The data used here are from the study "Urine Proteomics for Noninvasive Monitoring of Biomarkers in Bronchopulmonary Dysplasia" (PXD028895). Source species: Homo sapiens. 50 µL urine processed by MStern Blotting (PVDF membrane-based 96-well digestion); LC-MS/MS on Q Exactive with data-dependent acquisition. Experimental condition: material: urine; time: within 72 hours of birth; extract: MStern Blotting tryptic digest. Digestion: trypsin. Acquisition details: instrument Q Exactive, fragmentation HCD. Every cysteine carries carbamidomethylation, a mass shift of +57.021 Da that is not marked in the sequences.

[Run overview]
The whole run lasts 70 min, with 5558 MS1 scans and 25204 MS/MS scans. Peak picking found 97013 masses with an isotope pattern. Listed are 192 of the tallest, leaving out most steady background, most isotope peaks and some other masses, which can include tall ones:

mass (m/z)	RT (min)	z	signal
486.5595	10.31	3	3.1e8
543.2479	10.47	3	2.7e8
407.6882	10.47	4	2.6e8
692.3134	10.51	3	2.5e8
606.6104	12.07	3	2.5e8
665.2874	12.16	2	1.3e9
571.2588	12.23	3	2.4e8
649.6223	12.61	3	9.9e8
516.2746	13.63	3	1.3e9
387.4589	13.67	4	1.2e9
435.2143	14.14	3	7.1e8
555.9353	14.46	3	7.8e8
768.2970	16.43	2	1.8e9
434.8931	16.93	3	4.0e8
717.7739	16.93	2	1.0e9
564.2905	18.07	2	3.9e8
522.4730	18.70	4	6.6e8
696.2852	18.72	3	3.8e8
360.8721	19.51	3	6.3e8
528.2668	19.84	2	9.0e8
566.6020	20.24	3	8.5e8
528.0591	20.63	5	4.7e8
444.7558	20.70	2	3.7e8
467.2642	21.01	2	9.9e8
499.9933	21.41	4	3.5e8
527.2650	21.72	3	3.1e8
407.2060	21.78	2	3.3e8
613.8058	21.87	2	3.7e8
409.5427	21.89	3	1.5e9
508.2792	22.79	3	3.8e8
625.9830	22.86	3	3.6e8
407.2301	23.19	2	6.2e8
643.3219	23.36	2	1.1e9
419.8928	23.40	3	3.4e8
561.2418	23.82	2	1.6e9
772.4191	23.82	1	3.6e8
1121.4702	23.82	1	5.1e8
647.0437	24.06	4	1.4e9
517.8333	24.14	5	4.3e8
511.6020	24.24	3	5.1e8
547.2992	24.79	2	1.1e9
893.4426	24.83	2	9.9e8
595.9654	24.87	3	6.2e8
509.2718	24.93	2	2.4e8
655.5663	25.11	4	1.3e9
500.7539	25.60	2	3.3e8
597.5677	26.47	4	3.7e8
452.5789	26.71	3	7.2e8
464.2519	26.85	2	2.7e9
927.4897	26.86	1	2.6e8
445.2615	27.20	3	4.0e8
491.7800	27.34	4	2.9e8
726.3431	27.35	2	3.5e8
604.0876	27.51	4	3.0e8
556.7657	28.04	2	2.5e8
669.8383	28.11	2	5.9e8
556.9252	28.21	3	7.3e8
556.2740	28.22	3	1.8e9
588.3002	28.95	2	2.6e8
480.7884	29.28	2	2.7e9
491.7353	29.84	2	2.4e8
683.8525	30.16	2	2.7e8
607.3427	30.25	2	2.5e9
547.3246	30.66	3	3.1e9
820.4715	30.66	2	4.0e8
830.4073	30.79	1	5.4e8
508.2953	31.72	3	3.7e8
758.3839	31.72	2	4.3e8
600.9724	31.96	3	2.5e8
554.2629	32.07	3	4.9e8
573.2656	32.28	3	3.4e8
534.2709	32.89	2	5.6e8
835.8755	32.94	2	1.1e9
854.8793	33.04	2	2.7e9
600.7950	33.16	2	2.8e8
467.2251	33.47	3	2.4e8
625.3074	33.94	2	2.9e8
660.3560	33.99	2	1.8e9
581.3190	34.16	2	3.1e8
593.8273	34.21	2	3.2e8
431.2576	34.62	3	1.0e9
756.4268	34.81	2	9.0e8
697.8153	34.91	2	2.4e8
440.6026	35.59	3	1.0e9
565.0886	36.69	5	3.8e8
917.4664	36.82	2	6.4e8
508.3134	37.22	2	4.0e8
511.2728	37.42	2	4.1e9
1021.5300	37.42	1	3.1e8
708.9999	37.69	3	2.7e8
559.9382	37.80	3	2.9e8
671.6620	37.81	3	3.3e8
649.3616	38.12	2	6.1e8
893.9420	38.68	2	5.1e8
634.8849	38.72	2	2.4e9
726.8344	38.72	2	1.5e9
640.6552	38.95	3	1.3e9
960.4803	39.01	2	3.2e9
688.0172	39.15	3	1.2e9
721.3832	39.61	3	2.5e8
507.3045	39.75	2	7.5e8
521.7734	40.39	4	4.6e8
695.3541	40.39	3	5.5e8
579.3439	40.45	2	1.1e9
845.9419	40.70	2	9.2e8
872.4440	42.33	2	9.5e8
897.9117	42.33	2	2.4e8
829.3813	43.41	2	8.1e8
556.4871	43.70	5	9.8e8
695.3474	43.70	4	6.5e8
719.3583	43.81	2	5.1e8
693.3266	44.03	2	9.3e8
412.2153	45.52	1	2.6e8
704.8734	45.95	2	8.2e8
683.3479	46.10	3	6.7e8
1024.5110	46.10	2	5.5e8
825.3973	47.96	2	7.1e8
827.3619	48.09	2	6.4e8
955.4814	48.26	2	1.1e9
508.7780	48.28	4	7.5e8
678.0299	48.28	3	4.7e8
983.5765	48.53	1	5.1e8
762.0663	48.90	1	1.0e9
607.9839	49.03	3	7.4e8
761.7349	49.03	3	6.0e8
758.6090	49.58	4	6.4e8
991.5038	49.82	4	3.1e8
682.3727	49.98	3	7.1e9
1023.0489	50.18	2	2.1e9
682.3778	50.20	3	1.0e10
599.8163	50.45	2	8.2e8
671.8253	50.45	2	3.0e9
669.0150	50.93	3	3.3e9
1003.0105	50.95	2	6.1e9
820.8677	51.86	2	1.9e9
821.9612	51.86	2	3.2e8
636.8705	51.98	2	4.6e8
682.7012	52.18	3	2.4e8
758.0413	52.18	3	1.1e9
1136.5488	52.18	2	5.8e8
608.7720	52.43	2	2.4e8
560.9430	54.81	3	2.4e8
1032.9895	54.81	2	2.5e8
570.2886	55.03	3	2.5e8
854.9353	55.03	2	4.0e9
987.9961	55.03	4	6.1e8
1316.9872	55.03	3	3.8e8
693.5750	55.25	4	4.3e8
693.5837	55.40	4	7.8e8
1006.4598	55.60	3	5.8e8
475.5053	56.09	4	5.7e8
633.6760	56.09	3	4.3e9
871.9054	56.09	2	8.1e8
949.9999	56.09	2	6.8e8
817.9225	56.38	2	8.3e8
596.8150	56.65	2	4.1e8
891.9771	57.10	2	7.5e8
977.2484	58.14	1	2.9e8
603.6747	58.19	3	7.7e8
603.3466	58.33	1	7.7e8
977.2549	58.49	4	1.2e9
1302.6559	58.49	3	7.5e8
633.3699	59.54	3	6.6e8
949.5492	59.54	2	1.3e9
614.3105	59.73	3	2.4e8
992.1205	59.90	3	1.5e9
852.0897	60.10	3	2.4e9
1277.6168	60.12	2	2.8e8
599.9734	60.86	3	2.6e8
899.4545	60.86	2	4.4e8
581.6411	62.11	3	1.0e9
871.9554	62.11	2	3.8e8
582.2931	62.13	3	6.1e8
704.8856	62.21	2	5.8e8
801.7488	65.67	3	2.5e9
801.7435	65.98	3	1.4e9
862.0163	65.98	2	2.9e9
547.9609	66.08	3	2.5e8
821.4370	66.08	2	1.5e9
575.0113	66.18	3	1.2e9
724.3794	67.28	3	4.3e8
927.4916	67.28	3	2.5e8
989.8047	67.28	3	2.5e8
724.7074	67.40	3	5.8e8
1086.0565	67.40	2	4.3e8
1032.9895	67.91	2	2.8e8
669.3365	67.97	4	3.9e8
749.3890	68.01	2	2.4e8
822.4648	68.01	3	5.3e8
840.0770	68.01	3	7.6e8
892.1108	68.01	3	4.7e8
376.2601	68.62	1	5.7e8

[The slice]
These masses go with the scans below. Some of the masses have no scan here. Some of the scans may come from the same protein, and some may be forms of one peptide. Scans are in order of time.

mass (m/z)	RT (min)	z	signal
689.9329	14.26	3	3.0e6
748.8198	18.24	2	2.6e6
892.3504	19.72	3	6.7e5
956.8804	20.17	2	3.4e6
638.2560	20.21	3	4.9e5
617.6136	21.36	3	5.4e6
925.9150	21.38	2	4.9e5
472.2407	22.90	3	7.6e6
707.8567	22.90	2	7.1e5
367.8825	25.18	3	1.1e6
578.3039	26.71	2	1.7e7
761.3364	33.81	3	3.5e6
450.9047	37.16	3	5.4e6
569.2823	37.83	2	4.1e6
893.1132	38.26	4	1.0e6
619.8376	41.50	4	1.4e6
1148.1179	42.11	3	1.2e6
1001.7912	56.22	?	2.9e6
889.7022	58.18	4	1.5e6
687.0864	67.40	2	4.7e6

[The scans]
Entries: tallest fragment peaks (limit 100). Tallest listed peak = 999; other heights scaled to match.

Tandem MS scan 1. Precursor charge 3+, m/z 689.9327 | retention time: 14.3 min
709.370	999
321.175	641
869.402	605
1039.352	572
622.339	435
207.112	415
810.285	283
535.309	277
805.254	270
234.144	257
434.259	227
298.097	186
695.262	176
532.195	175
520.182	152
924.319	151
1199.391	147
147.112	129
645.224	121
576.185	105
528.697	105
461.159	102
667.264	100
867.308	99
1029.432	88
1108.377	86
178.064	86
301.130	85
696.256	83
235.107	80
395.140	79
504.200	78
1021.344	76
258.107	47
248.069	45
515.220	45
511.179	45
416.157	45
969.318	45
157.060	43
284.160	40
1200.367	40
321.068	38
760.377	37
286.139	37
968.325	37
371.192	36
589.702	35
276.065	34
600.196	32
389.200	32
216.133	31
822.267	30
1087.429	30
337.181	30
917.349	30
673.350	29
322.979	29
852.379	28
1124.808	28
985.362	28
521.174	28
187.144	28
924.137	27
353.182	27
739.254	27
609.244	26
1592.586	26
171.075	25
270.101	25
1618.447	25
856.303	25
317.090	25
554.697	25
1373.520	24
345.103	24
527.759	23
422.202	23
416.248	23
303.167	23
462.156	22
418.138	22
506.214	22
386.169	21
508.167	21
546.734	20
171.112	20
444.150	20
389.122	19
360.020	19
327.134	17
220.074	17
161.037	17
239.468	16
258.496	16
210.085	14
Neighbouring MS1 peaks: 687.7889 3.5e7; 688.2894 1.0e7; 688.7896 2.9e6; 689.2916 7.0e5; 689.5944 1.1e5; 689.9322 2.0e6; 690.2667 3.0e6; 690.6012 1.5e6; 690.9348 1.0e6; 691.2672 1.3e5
Rank 1: AYCHYDGGDCCSSTLSSK
Probability correct: 99%
Matched peaks:
ion	m/z
y1	147.112
a2	207.112
y2-H2O	216.133
internal CS-CO	220.074
y2	234.144
b2	235.107
internal CS	248.069
internal CH-CO	270.101
internal DC	276.065
internal CH	298.097
internal HY	301.130
y3-H2O	303.167
internal CC	321.068
y3	321.175
internal DGGD	345.103
internal SSTL	389.200
b3	395.140
internal HYD	416.157
y4-H2O	416.248
y4	434.259
internal YCH	461.159
a4	504.200
y9-H2O++	506.214
b9-H2O++	511.179
y9++	515.220
b9++	520.182
b4	532.195
y5	535.309
internal CHYD	576.185
b10++	600.196
y6	622.339
a5	667.264
b5	695.262
y7	709.370
b6	810.285
y8-NH3	852.379
b7	867.308
y8	869.402
y16++	917.349
b8	924.319
b9-H2O	1021.344
y9	1029.432
b9	1039.352
b10	1199.391
y13	1373.520

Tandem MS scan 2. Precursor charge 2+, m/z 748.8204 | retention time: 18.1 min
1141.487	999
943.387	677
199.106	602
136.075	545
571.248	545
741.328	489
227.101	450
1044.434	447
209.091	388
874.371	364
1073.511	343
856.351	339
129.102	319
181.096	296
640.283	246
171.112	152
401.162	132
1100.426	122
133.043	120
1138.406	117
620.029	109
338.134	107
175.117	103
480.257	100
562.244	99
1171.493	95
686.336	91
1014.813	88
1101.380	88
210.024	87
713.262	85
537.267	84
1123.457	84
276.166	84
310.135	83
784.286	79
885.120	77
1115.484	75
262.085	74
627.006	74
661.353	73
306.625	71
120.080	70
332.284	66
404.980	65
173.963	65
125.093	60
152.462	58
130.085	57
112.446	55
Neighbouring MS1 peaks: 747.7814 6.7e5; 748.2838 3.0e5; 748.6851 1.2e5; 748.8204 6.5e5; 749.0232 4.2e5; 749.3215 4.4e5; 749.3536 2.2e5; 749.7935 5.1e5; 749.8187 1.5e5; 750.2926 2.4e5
Rank 1: EPEPTSDTCGFTR
Probability correct: 99%
Matched peaks:
ion	m/z
imm F	120.080
imm C(cam)	133.043
y1	175.117
a2	199.106
b2-H2O	209.091
b2	227.101
internal TC	262.085
y2	276.166
b3-H2O	338.134
internal PTSD	401.162
y4	480.257
y10-H2O++	562.244
y10++	571.248
y5	640.283
y6	741.328
y7	856.351
y8	943.387
y9	1044.434
y10	1141.487

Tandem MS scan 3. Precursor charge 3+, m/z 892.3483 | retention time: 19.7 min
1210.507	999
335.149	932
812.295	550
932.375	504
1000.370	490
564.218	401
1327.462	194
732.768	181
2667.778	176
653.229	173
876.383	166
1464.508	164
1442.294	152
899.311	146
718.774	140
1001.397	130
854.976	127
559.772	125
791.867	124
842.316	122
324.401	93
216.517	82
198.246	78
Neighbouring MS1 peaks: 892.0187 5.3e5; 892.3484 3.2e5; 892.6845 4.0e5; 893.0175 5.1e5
Rank 1: IGNDHCDPECEHPLTGYDGGDCR with an M+1 precursor
Probability correct: 90%
Matched peaks:
ion	m/z
y2	335.149
y5	564.218
internal PECEH	653.229
b12++	732.768
b7	812.295
y7	842.316
y9	1000.370
y11	1210.507
b11	1327.462
b12	1464.508

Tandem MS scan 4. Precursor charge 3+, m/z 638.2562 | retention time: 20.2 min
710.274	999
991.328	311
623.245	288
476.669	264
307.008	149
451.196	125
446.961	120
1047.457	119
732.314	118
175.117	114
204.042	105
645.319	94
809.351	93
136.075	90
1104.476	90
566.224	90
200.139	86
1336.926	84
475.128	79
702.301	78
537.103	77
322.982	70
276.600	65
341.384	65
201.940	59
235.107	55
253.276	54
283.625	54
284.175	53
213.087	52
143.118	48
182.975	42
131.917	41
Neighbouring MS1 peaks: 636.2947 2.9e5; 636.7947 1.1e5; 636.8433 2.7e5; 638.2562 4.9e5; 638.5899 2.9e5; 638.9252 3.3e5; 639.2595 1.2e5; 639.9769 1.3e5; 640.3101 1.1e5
Rank 1: LGEECDDGDLVSGDGCSK
Probability correct: 90%
Matched peaks:
ion	m/z
a2	143.118
y4	451.196
y5	566.224
y6	623.245
y7	710.274
y8	809.351
b9	991.328

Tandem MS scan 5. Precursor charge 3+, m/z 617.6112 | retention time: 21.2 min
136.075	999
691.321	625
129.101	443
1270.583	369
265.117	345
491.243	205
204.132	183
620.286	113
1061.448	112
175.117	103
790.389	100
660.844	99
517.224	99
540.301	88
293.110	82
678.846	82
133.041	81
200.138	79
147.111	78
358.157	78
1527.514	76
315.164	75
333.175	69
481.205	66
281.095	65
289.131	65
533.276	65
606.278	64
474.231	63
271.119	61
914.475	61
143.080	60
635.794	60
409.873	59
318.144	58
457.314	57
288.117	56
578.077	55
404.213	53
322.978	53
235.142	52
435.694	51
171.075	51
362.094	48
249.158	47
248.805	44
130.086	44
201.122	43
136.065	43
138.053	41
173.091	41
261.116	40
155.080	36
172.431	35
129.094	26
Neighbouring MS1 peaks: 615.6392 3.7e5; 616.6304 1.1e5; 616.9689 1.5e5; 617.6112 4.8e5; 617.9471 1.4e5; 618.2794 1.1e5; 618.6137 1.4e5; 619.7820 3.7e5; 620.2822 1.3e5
Rank 1: YECKPGYYVAESAEGK
Probability correct: 99%
Matched peaks:
ion	m/z
y1-H2O	129.101
y1-NH3	130.086
imm C(cam)	133.041
imm Y	136.075
y1	147.111
internal PG	155.080
y2	204.132
a2	265.117
internal AES	288.117
internal CK	289.131
b2	293.110
y3-H2O	315.164
internal PGY	318.144
y3	333.175
y4	404.213
internal PGYY	481.205
y5	491.243
y6	620.286
y12++	635.794
y7	691.321
y8	790.389
b8	1061.448
y12	1270.583

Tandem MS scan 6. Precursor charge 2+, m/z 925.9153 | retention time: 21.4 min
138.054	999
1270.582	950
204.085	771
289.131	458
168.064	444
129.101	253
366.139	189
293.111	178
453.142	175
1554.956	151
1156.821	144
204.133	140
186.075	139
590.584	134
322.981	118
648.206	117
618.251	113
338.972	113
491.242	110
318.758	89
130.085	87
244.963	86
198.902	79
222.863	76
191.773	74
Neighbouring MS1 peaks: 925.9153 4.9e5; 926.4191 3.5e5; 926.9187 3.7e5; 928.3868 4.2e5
Same neutral mass as scan 5, in a different charge state and at about the same time. The peaks in common include that scan's b2, y2, y5 and y12.
Rank 1: YECKPGYYVAESAEGK
Probability correct: 90%
Matched peaks:
ion	m/z
y1-H2O	129.101
y1-NH3	130.085
y2	204.133
b2	293.111
b3	453.142
y5	491.242
y12	1270.582

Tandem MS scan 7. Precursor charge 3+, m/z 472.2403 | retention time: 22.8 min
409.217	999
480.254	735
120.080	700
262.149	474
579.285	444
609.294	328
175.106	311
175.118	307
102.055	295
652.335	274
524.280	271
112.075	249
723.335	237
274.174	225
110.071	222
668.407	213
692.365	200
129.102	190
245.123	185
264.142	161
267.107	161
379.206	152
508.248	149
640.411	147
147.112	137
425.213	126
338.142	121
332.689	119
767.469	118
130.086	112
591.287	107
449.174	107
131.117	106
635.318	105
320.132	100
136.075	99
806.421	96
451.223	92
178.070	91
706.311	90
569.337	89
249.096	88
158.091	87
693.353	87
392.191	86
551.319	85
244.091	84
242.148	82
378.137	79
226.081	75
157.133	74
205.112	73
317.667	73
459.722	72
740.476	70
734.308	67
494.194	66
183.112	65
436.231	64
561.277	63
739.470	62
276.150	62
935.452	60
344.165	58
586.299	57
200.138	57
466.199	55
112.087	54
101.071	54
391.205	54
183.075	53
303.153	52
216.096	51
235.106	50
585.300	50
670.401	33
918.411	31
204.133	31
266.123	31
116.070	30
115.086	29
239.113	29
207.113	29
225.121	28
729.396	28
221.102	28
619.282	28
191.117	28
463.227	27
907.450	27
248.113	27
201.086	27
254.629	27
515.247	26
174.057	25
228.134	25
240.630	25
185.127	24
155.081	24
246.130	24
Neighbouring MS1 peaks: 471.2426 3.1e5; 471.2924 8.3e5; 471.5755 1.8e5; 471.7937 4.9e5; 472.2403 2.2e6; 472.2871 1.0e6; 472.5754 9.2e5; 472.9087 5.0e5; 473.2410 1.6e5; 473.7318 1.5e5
Rank 1: LQHEALNEAFSR
Probability correct: 99%
Matched peaks:
ion	m/z
imm Q	101.071
imm E	102.055
imm H	110.071
imm R-NH3	112.087
imm F	120.080
internal AL-CO	157.133
y1-NH3	158.091
y1	175.118
internal EA-H2O	183.075
internal AL	185.127
internal LN-CO	200.138
internal EA	201.086
y3++	205.112
internal FS-CO	207.113
internal NE-CO	216.096
b2-NH3	225.121
internal NE-H2O	226.081
internal LN	228.134
internal FS	235.106
internal HE-CO	239.113
y4++	240.630
b2	242.148
internal NE	244.091
y2-NH3	245.123
internal HE-H2O	249.096
b4++	254.629
y2	262.149
internal QH	266.123
internal HE	267.107
internal HEA-H2O	320.132
internal HEA	338.142
b3	379.206
y3-H2O	391.205
y3-NH3	392.191
y3	409.217
b8-NH3++	459.722
y4-NH3	463.227
internal QHEA	466.199
y4	480.254
b4	508.248
b5-H2O	561.277
b5	579.285
y5-H2O	591.287
y5	609.294
b6	692.365
y6-NH3	706.311
y6	723.335
y8	907.450
b8	935.452

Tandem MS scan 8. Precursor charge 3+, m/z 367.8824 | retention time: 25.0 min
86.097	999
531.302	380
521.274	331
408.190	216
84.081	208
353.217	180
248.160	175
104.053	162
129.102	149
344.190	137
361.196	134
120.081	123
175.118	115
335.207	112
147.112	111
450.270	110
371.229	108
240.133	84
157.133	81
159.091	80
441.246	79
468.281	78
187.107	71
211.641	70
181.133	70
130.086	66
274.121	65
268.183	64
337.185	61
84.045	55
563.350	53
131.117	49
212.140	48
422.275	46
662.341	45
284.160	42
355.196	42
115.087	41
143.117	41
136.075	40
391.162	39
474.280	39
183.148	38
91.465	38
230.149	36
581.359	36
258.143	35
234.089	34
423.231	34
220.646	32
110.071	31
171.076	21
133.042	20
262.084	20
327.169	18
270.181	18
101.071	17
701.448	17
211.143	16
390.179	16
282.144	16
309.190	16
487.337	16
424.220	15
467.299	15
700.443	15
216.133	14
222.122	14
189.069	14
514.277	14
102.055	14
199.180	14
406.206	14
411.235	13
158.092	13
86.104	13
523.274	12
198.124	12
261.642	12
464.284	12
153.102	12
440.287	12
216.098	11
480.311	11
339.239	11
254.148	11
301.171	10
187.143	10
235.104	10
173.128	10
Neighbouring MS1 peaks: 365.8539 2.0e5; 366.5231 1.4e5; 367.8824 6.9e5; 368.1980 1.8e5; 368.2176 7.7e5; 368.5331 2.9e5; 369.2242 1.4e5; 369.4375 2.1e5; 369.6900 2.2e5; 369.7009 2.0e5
Rank 1: EKLPILCTK
Probability correct: 99%
Matched peaks:
ion	m/z
imm E-H2O	84.045
imm K-NH3	84.081
imm L/I	86.097
a1	102.055
y1-H2O	129.102
y1-NH3	130.086
imm C(cam)	133.042
y1	147.112
internal LP-CO	183.148
internal LP	211.143
a2	230.149
internal CT-CO	234.089
b2-H2O	240.133
y2	248.160
b2	258.143
internal CT	262.084
internal LC	274.121
internal KLP	339.239
b3-H2O	353.217
b3	371.229
y3-H2O	390.179
y3-NH3	391.162
y3	408.190
a4	440.287
b4-H2O	450.270
b4	468.281
y4	521.274
b5-H2O	563.350
b5	581.359

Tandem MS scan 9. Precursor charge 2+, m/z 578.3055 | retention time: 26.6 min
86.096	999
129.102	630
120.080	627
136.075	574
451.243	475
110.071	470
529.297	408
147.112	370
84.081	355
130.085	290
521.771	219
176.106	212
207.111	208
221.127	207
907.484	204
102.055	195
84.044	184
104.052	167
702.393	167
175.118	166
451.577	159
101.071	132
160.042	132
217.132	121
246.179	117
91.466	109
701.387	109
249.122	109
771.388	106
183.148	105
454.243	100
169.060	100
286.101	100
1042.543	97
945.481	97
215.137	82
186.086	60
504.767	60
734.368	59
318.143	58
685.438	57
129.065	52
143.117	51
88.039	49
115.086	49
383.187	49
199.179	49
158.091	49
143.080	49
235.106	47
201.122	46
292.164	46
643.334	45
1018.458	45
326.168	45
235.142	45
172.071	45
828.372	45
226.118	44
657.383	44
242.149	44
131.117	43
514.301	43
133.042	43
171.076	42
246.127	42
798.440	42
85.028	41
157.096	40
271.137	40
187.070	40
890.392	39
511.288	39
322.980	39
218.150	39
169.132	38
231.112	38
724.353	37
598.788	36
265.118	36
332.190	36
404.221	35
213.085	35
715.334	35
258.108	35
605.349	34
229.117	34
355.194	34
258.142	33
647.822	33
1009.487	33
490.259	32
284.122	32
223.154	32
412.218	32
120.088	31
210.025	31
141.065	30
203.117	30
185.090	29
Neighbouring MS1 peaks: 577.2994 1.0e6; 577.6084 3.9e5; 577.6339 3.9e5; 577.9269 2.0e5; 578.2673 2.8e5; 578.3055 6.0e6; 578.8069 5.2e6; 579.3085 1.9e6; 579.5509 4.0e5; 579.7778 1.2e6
Rank 1: no peptide assigned

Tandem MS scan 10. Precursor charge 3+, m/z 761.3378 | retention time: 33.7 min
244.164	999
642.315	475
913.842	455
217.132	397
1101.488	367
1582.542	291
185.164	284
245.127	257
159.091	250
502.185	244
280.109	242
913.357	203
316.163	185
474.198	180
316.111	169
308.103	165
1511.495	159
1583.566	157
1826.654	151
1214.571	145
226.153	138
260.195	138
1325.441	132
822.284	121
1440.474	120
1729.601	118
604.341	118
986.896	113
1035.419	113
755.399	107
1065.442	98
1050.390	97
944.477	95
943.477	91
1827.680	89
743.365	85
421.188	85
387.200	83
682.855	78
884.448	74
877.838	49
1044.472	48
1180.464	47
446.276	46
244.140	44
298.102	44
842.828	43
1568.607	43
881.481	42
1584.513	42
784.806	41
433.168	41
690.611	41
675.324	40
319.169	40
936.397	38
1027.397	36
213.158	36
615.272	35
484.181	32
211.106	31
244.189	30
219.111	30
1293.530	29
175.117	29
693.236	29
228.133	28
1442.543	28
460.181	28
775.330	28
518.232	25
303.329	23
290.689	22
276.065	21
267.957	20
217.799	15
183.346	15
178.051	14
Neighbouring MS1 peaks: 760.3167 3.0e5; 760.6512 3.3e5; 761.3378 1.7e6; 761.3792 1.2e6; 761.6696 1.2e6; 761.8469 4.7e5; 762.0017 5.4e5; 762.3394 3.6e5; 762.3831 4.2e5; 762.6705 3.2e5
Rank 1: VIPFAADCDLDECTCRDPK
Probability correct: 99%
Matched peaks:
ion	m/z
a2	185.164
b2	213.158
y2-H2O	226.153
y2	244.164
internal PFA	316.163
internal PFAA	387.200
y5	675.324
y17+++	690.611
y12++	784.806
y14++	877.838
y15++	913.357
y7	936.397
y16++	986.896
y17++	1035.419
y8	1065.442
y9	1180.464
y12	1568.607
Probably mixed in: CFLGCELPPEGSR (2+, m/z 761.35): y1 175.117, b2 308.103, y3 319.169, b3 421.188, y6 642.315, y7 755.399, y8 884.448, y9 1044.472, y10 1101.488, y11 1214.571

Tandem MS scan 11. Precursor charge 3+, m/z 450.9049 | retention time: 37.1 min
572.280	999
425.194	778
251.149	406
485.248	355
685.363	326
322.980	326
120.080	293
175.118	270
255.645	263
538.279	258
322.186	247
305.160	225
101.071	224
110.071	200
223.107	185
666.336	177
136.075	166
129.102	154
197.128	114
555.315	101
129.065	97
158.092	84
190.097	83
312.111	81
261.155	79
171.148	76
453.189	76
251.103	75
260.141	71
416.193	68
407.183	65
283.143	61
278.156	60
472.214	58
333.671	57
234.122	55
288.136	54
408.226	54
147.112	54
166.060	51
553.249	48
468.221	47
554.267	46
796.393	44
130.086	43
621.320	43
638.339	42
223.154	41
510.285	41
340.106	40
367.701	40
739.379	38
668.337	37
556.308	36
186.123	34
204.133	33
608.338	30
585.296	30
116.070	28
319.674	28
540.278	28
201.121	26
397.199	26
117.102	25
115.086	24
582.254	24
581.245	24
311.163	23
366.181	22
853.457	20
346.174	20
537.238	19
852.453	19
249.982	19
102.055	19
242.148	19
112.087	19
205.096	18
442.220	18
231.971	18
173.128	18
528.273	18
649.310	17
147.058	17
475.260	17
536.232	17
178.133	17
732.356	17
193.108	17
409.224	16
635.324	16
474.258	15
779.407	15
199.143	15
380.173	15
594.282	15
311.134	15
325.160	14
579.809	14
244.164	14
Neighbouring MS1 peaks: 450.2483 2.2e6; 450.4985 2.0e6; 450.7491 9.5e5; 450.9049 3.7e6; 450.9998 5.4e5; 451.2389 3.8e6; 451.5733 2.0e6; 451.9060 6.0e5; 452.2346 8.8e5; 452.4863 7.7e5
Rank 1: no peptide assigned

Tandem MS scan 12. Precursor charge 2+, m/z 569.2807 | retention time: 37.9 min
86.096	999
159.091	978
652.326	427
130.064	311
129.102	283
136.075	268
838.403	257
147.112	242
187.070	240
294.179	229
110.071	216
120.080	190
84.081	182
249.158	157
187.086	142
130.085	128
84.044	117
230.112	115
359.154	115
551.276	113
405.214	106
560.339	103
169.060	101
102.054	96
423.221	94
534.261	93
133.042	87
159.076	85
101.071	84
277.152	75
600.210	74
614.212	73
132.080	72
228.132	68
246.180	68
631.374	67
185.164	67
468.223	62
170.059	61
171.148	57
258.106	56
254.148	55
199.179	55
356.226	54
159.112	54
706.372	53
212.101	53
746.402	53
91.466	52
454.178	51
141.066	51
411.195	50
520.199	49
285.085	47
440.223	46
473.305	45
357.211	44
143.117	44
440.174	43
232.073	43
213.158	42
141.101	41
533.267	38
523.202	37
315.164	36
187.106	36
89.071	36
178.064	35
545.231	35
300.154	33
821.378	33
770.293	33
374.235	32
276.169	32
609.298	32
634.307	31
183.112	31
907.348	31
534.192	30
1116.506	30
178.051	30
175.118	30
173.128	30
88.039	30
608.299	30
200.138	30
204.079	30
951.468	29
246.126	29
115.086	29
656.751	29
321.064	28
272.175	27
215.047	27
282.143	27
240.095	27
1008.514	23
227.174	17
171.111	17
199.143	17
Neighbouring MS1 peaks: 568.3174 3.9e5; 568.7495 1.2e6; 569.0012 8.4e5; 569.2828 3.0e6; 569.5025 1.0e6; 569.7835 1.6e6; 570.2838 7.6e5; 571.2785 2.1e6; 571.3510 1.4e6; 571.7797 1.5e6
Rank 1: EGLWTQEFK
Probability correct: 99%
Matched peaks:
ion	m/z
imm E-H2O	84.044
imm K-NH3	84.081
imm L/I	86.096
imm Q	101.071
a1	102.054
imm F	120.080
y1-H2O	129.102
y1-NH3	130.085
internal GL-CO	143.117
y1	147.112
a2	159.076
imm W	159.091
b2-H2O	169.060
internal GL	171.111
b2	187.070
internal TQ-H2O	212.101
internal TQ	230.112
internal QE-H2O	240.095
internal QE	258.106
y2-H2O	276.169
y2-NH3	277.152
b3-H2O	282.143
y2	294.179
b3	300.154
internal TQE	359.154
y3-H2O	405.214
y6-NH3++	411.195
y3	423.221
b4-H2O	468.223
y4-H2O	533.267
internal WTQE	545.231
y4	551.276
y5	652.326
y6-NH3	821.378
y6	838.403
y8	1008.514

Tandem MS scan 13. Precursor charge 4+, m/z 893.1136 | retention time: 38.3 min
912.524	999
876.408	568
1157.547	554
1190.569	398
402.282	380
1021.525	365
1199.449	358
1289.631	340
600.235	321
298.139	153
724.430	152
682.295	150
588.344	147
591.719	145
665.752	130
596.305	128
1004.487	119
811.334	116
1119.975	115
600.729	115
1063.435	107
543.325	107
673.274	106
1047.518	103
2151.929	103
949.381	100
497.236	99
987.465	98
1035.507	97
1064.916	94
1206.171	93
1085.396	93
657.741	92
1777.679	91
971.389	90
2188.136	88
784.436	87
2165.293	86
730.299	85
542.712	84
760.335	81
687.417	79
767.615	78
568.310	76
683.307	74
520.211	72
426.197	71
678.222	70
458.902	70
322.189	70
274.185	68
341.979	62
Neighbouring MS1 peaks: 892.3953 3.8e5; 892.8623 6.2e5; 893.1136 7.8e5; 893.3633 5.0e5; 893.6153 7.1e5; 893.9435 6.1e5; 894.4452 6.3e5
Rank 1: DGLCHVECNNMLNDFDDGDCCDPQVADVRK with an M+1 precursor
Probability correct: 90%
Matched peaks:
ion	m/z
y3	402.282
y5	588.344
b10-NH3++	591.719
b10++	600.235
b11++	665.752
b6	682.295
y6	687.417
y13++	760.335
b7	811.334
y8	912.524
b8	971.389
y18++	1063.435
b9	1085.396
y19++	1119.975
b10	1199.449

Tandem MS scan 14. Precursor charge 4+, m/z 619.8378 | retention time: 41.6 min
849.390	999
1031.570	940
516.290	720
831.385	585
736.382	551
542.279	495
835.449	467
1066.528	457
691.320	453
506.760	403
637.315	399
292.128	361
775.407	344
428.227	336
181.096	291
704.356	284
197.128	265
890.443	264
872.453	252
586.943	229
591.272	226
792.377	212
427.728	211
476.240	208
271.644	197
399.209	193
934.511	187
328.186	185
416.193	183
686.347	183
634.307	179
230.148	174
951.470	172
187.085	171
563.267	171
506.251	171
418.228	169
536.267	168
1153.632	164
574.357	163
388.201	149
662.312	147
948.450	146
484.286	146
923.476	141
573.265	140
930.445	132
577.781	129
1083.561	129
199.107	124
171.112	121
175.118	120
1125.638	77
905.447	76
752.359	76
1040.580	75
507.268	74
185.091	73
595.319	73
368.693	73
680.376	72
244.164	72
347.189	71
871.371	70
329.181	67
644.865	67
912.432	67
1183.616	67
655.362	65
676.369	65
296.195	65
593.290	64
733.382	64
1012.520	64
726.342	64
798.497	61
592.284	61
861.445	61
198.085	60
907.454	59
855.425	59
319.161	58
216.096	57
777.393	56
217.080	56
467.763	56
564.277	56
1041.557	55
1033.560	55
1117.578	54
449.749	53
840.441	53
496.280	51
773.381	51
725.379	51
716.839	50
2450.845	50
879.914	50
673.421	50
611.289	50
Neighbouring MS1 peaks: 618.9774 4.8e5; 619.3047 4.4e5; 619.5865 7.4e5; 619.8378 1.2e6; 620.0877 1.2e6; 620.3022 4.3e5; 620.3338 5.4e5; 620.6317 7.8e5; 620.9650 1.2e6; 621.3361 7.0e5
Rank 1: YQVLRDPPFASGLPVVVTHSHR with an M+1 precursor
Probability correct: 99%
Matched peaks:
ion	m/z
y1	175.118
internal ASG-H2O	198.085
internal ASG	216.096
b2	292.128
internal PVV	296.195
y5++	319.161
internal ASGL	329.181
y6++	368.693
y3	399.209
y7++	418.228
b7-H2O++	427.728
b7-H2O++ M+1	428.227
y8++	467.763
internal VLRD	484.286
y9++	516.290
y4	536.267
y5	637.315
y13++	680.376
y6	736.382
b6	775.407
y7	835.449
b7-NH3	855.425
b7	872.453
y8	934.511
y9	1031.570

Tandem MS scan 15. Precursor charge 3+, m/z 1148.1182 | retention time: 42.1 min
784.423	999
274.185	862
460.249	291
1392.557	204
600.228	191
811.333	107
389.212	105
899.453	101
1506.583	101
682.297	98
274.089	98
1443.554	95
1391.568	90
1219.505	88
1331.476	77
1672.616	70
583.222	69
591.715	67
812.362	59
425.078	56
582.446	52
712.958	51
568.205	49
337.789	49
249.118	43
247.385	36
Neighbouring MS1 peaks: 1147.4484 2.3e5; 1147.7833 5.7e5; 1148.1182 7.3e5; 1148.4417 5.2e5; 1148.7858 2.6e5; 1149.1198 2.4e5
Rank 1: DGLCHVECNNMLNDFDDGDCCDPQVADVR with an M+2 precursor
Probability correct: 85%
Matched peaks:
ion	m/z
y2	274.185
y3	389.212
y4	460.249
b5	583.222
b10-NH3++	591.715
b10++	600.228
b6	682.297
y7	784.423
b7	811.333
y8	899.453
y10	1219.505
y12	1391.568
b12	1443.554
y13	1506.583
b14	1672.616

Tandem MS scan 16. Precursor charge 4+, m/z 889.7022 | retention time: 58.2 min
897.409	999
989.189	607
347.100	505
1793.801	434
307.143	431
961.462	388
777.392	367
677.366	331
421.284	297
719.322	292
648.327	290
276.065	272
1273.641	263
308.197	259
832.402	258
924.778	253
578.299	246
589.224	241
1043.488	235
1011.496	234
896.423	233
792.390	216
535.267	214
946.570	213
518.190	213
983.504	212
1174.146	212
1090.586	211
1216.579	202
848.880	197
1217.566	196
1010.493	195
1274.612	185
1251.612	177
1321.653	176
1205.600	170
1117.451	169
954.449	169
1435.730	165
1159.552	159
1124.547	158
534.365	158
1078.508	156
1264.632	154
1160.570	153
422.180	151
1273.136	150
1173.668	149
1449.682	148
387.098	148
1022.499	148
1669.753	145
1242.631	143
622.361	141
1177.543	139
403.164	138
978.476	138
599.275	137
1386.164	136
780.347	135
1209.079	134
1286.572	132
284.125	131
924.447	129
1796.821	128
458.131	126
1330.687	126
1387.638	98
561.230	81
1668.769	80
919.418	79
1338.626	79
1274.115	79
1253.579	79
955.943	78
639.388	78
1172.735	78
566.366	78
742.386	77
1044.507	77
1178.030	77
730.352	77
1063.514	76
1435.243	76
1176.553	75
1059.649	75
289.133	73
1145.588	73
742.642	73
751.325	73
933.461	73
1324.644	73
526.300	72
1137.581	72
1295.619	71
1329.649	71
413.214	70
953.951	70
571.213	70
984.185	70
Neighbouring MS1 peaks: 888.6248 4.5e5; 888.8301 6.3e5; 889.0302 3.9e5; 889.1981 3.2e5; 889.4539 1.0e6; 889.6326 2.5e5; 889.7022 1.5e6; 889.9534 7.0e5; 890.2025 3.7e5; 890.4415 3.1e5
Rank 1: LECDAPPIILNANLLLPHCLQDNHDVGTICK with an M+2 precursor
Probability correct: 75%
Also possible: LECDAPPIILNAN(+0.98)LLLPHCLQDNHDVGTICK with an M+1 precursor - 10%
Matched peaks for the first candidate:
ion	m/z
internal DAP	284.125
y2-H2O	289.133
y2	307.143
internal PPI	308.197
internal CDA	347.100
b3	403.164
internal LNAN	413.214
b4	518.190
internal PPIIL	534.365
a5	561.230
b5-H2O	571.213
y5	578.299
b5	589.224
y6	677.366
y13++	780.347
y7	792.390
y14++	848.880
b8	896.423
y15++	897.409
y16++	953.951
y16++ M+1	954.449
y26+++	989.189
y17++	1010.493
y9	1043.488
y20++	1159.552
y21++	1216.579
y22-NH3++	1264.632
y22++	1273.136
y22++ M+1	1273.641
y11	1286.572
y15	1793.801

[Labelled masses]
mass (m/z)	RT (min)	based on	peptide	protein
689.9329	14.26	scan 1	AYCHYDGGDCCSSTLSSK	PAPPA2
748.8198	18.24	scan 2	EPEPTSDTCGFTR	PAPPA2
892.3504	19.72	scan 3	IGNDHCDPECEHPLTGYDGGDCR with an M+1 precursor	PAPPA2
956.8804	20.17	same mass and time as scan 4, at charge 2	LGEECDDGDLVSGDGCSK	PAPPA2
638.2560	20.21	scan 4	LGEECDDGDLVSGDGCSK	PAPPA2
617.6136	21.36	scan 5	YECKPGYYVAESAEGK	PAPPA2
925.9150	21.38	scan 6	YECKPGYYVAESAEGK	PAPPA2
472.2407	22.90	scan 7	LQHEALNEAFSR	PAPPA2
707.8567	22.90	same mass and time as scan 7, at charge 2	LQHEALNEAFSR	PAPPA2
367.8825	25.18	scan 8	EKLPILCTK	PAPPA2
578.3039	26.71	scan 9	unknown	-
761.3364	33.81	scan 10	VIPFAADCDLDECTCRDPK	PAPPA2
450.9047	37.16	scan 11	unknown	-
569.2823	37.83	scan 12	EGLWTQEFK	PAPPA2
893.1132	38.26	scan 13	DGLCHVECNNMLNDFDDGDCCDPQVADVRK with an M+1 precursor	PAPPA2
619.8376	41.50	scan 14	YQVLRDPPFASGLPVVVTHSHR with an M+1 precursor	PAPPA2
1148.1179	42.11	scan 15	DGLCHVECNNMLNDFDDGDCCDPQVADVR with an M+2 precursor	PAPPA2
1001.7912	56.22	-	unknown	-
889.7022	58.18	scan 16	LECDAPPIILNANLLLPHCLQDNHDVGTICK with an M+2 precursor (uncertain)	PAPPA2
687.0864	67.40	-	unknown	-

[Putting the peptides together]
- Scans 1, 2, 3, 4, 5, 6, 7, 8, 10, 12, 13, 14, 15 and 16: 13 peptides of Pappalysin-2 (PAPPA2, Q9BXP8). These scans cover residues 549-560, 591-613, 625-654, 785-797, 1053-1074, 1124-1141, 1523-1569, 1627-1644, 1749-1766 and 1768-1786 of its 1791 residues.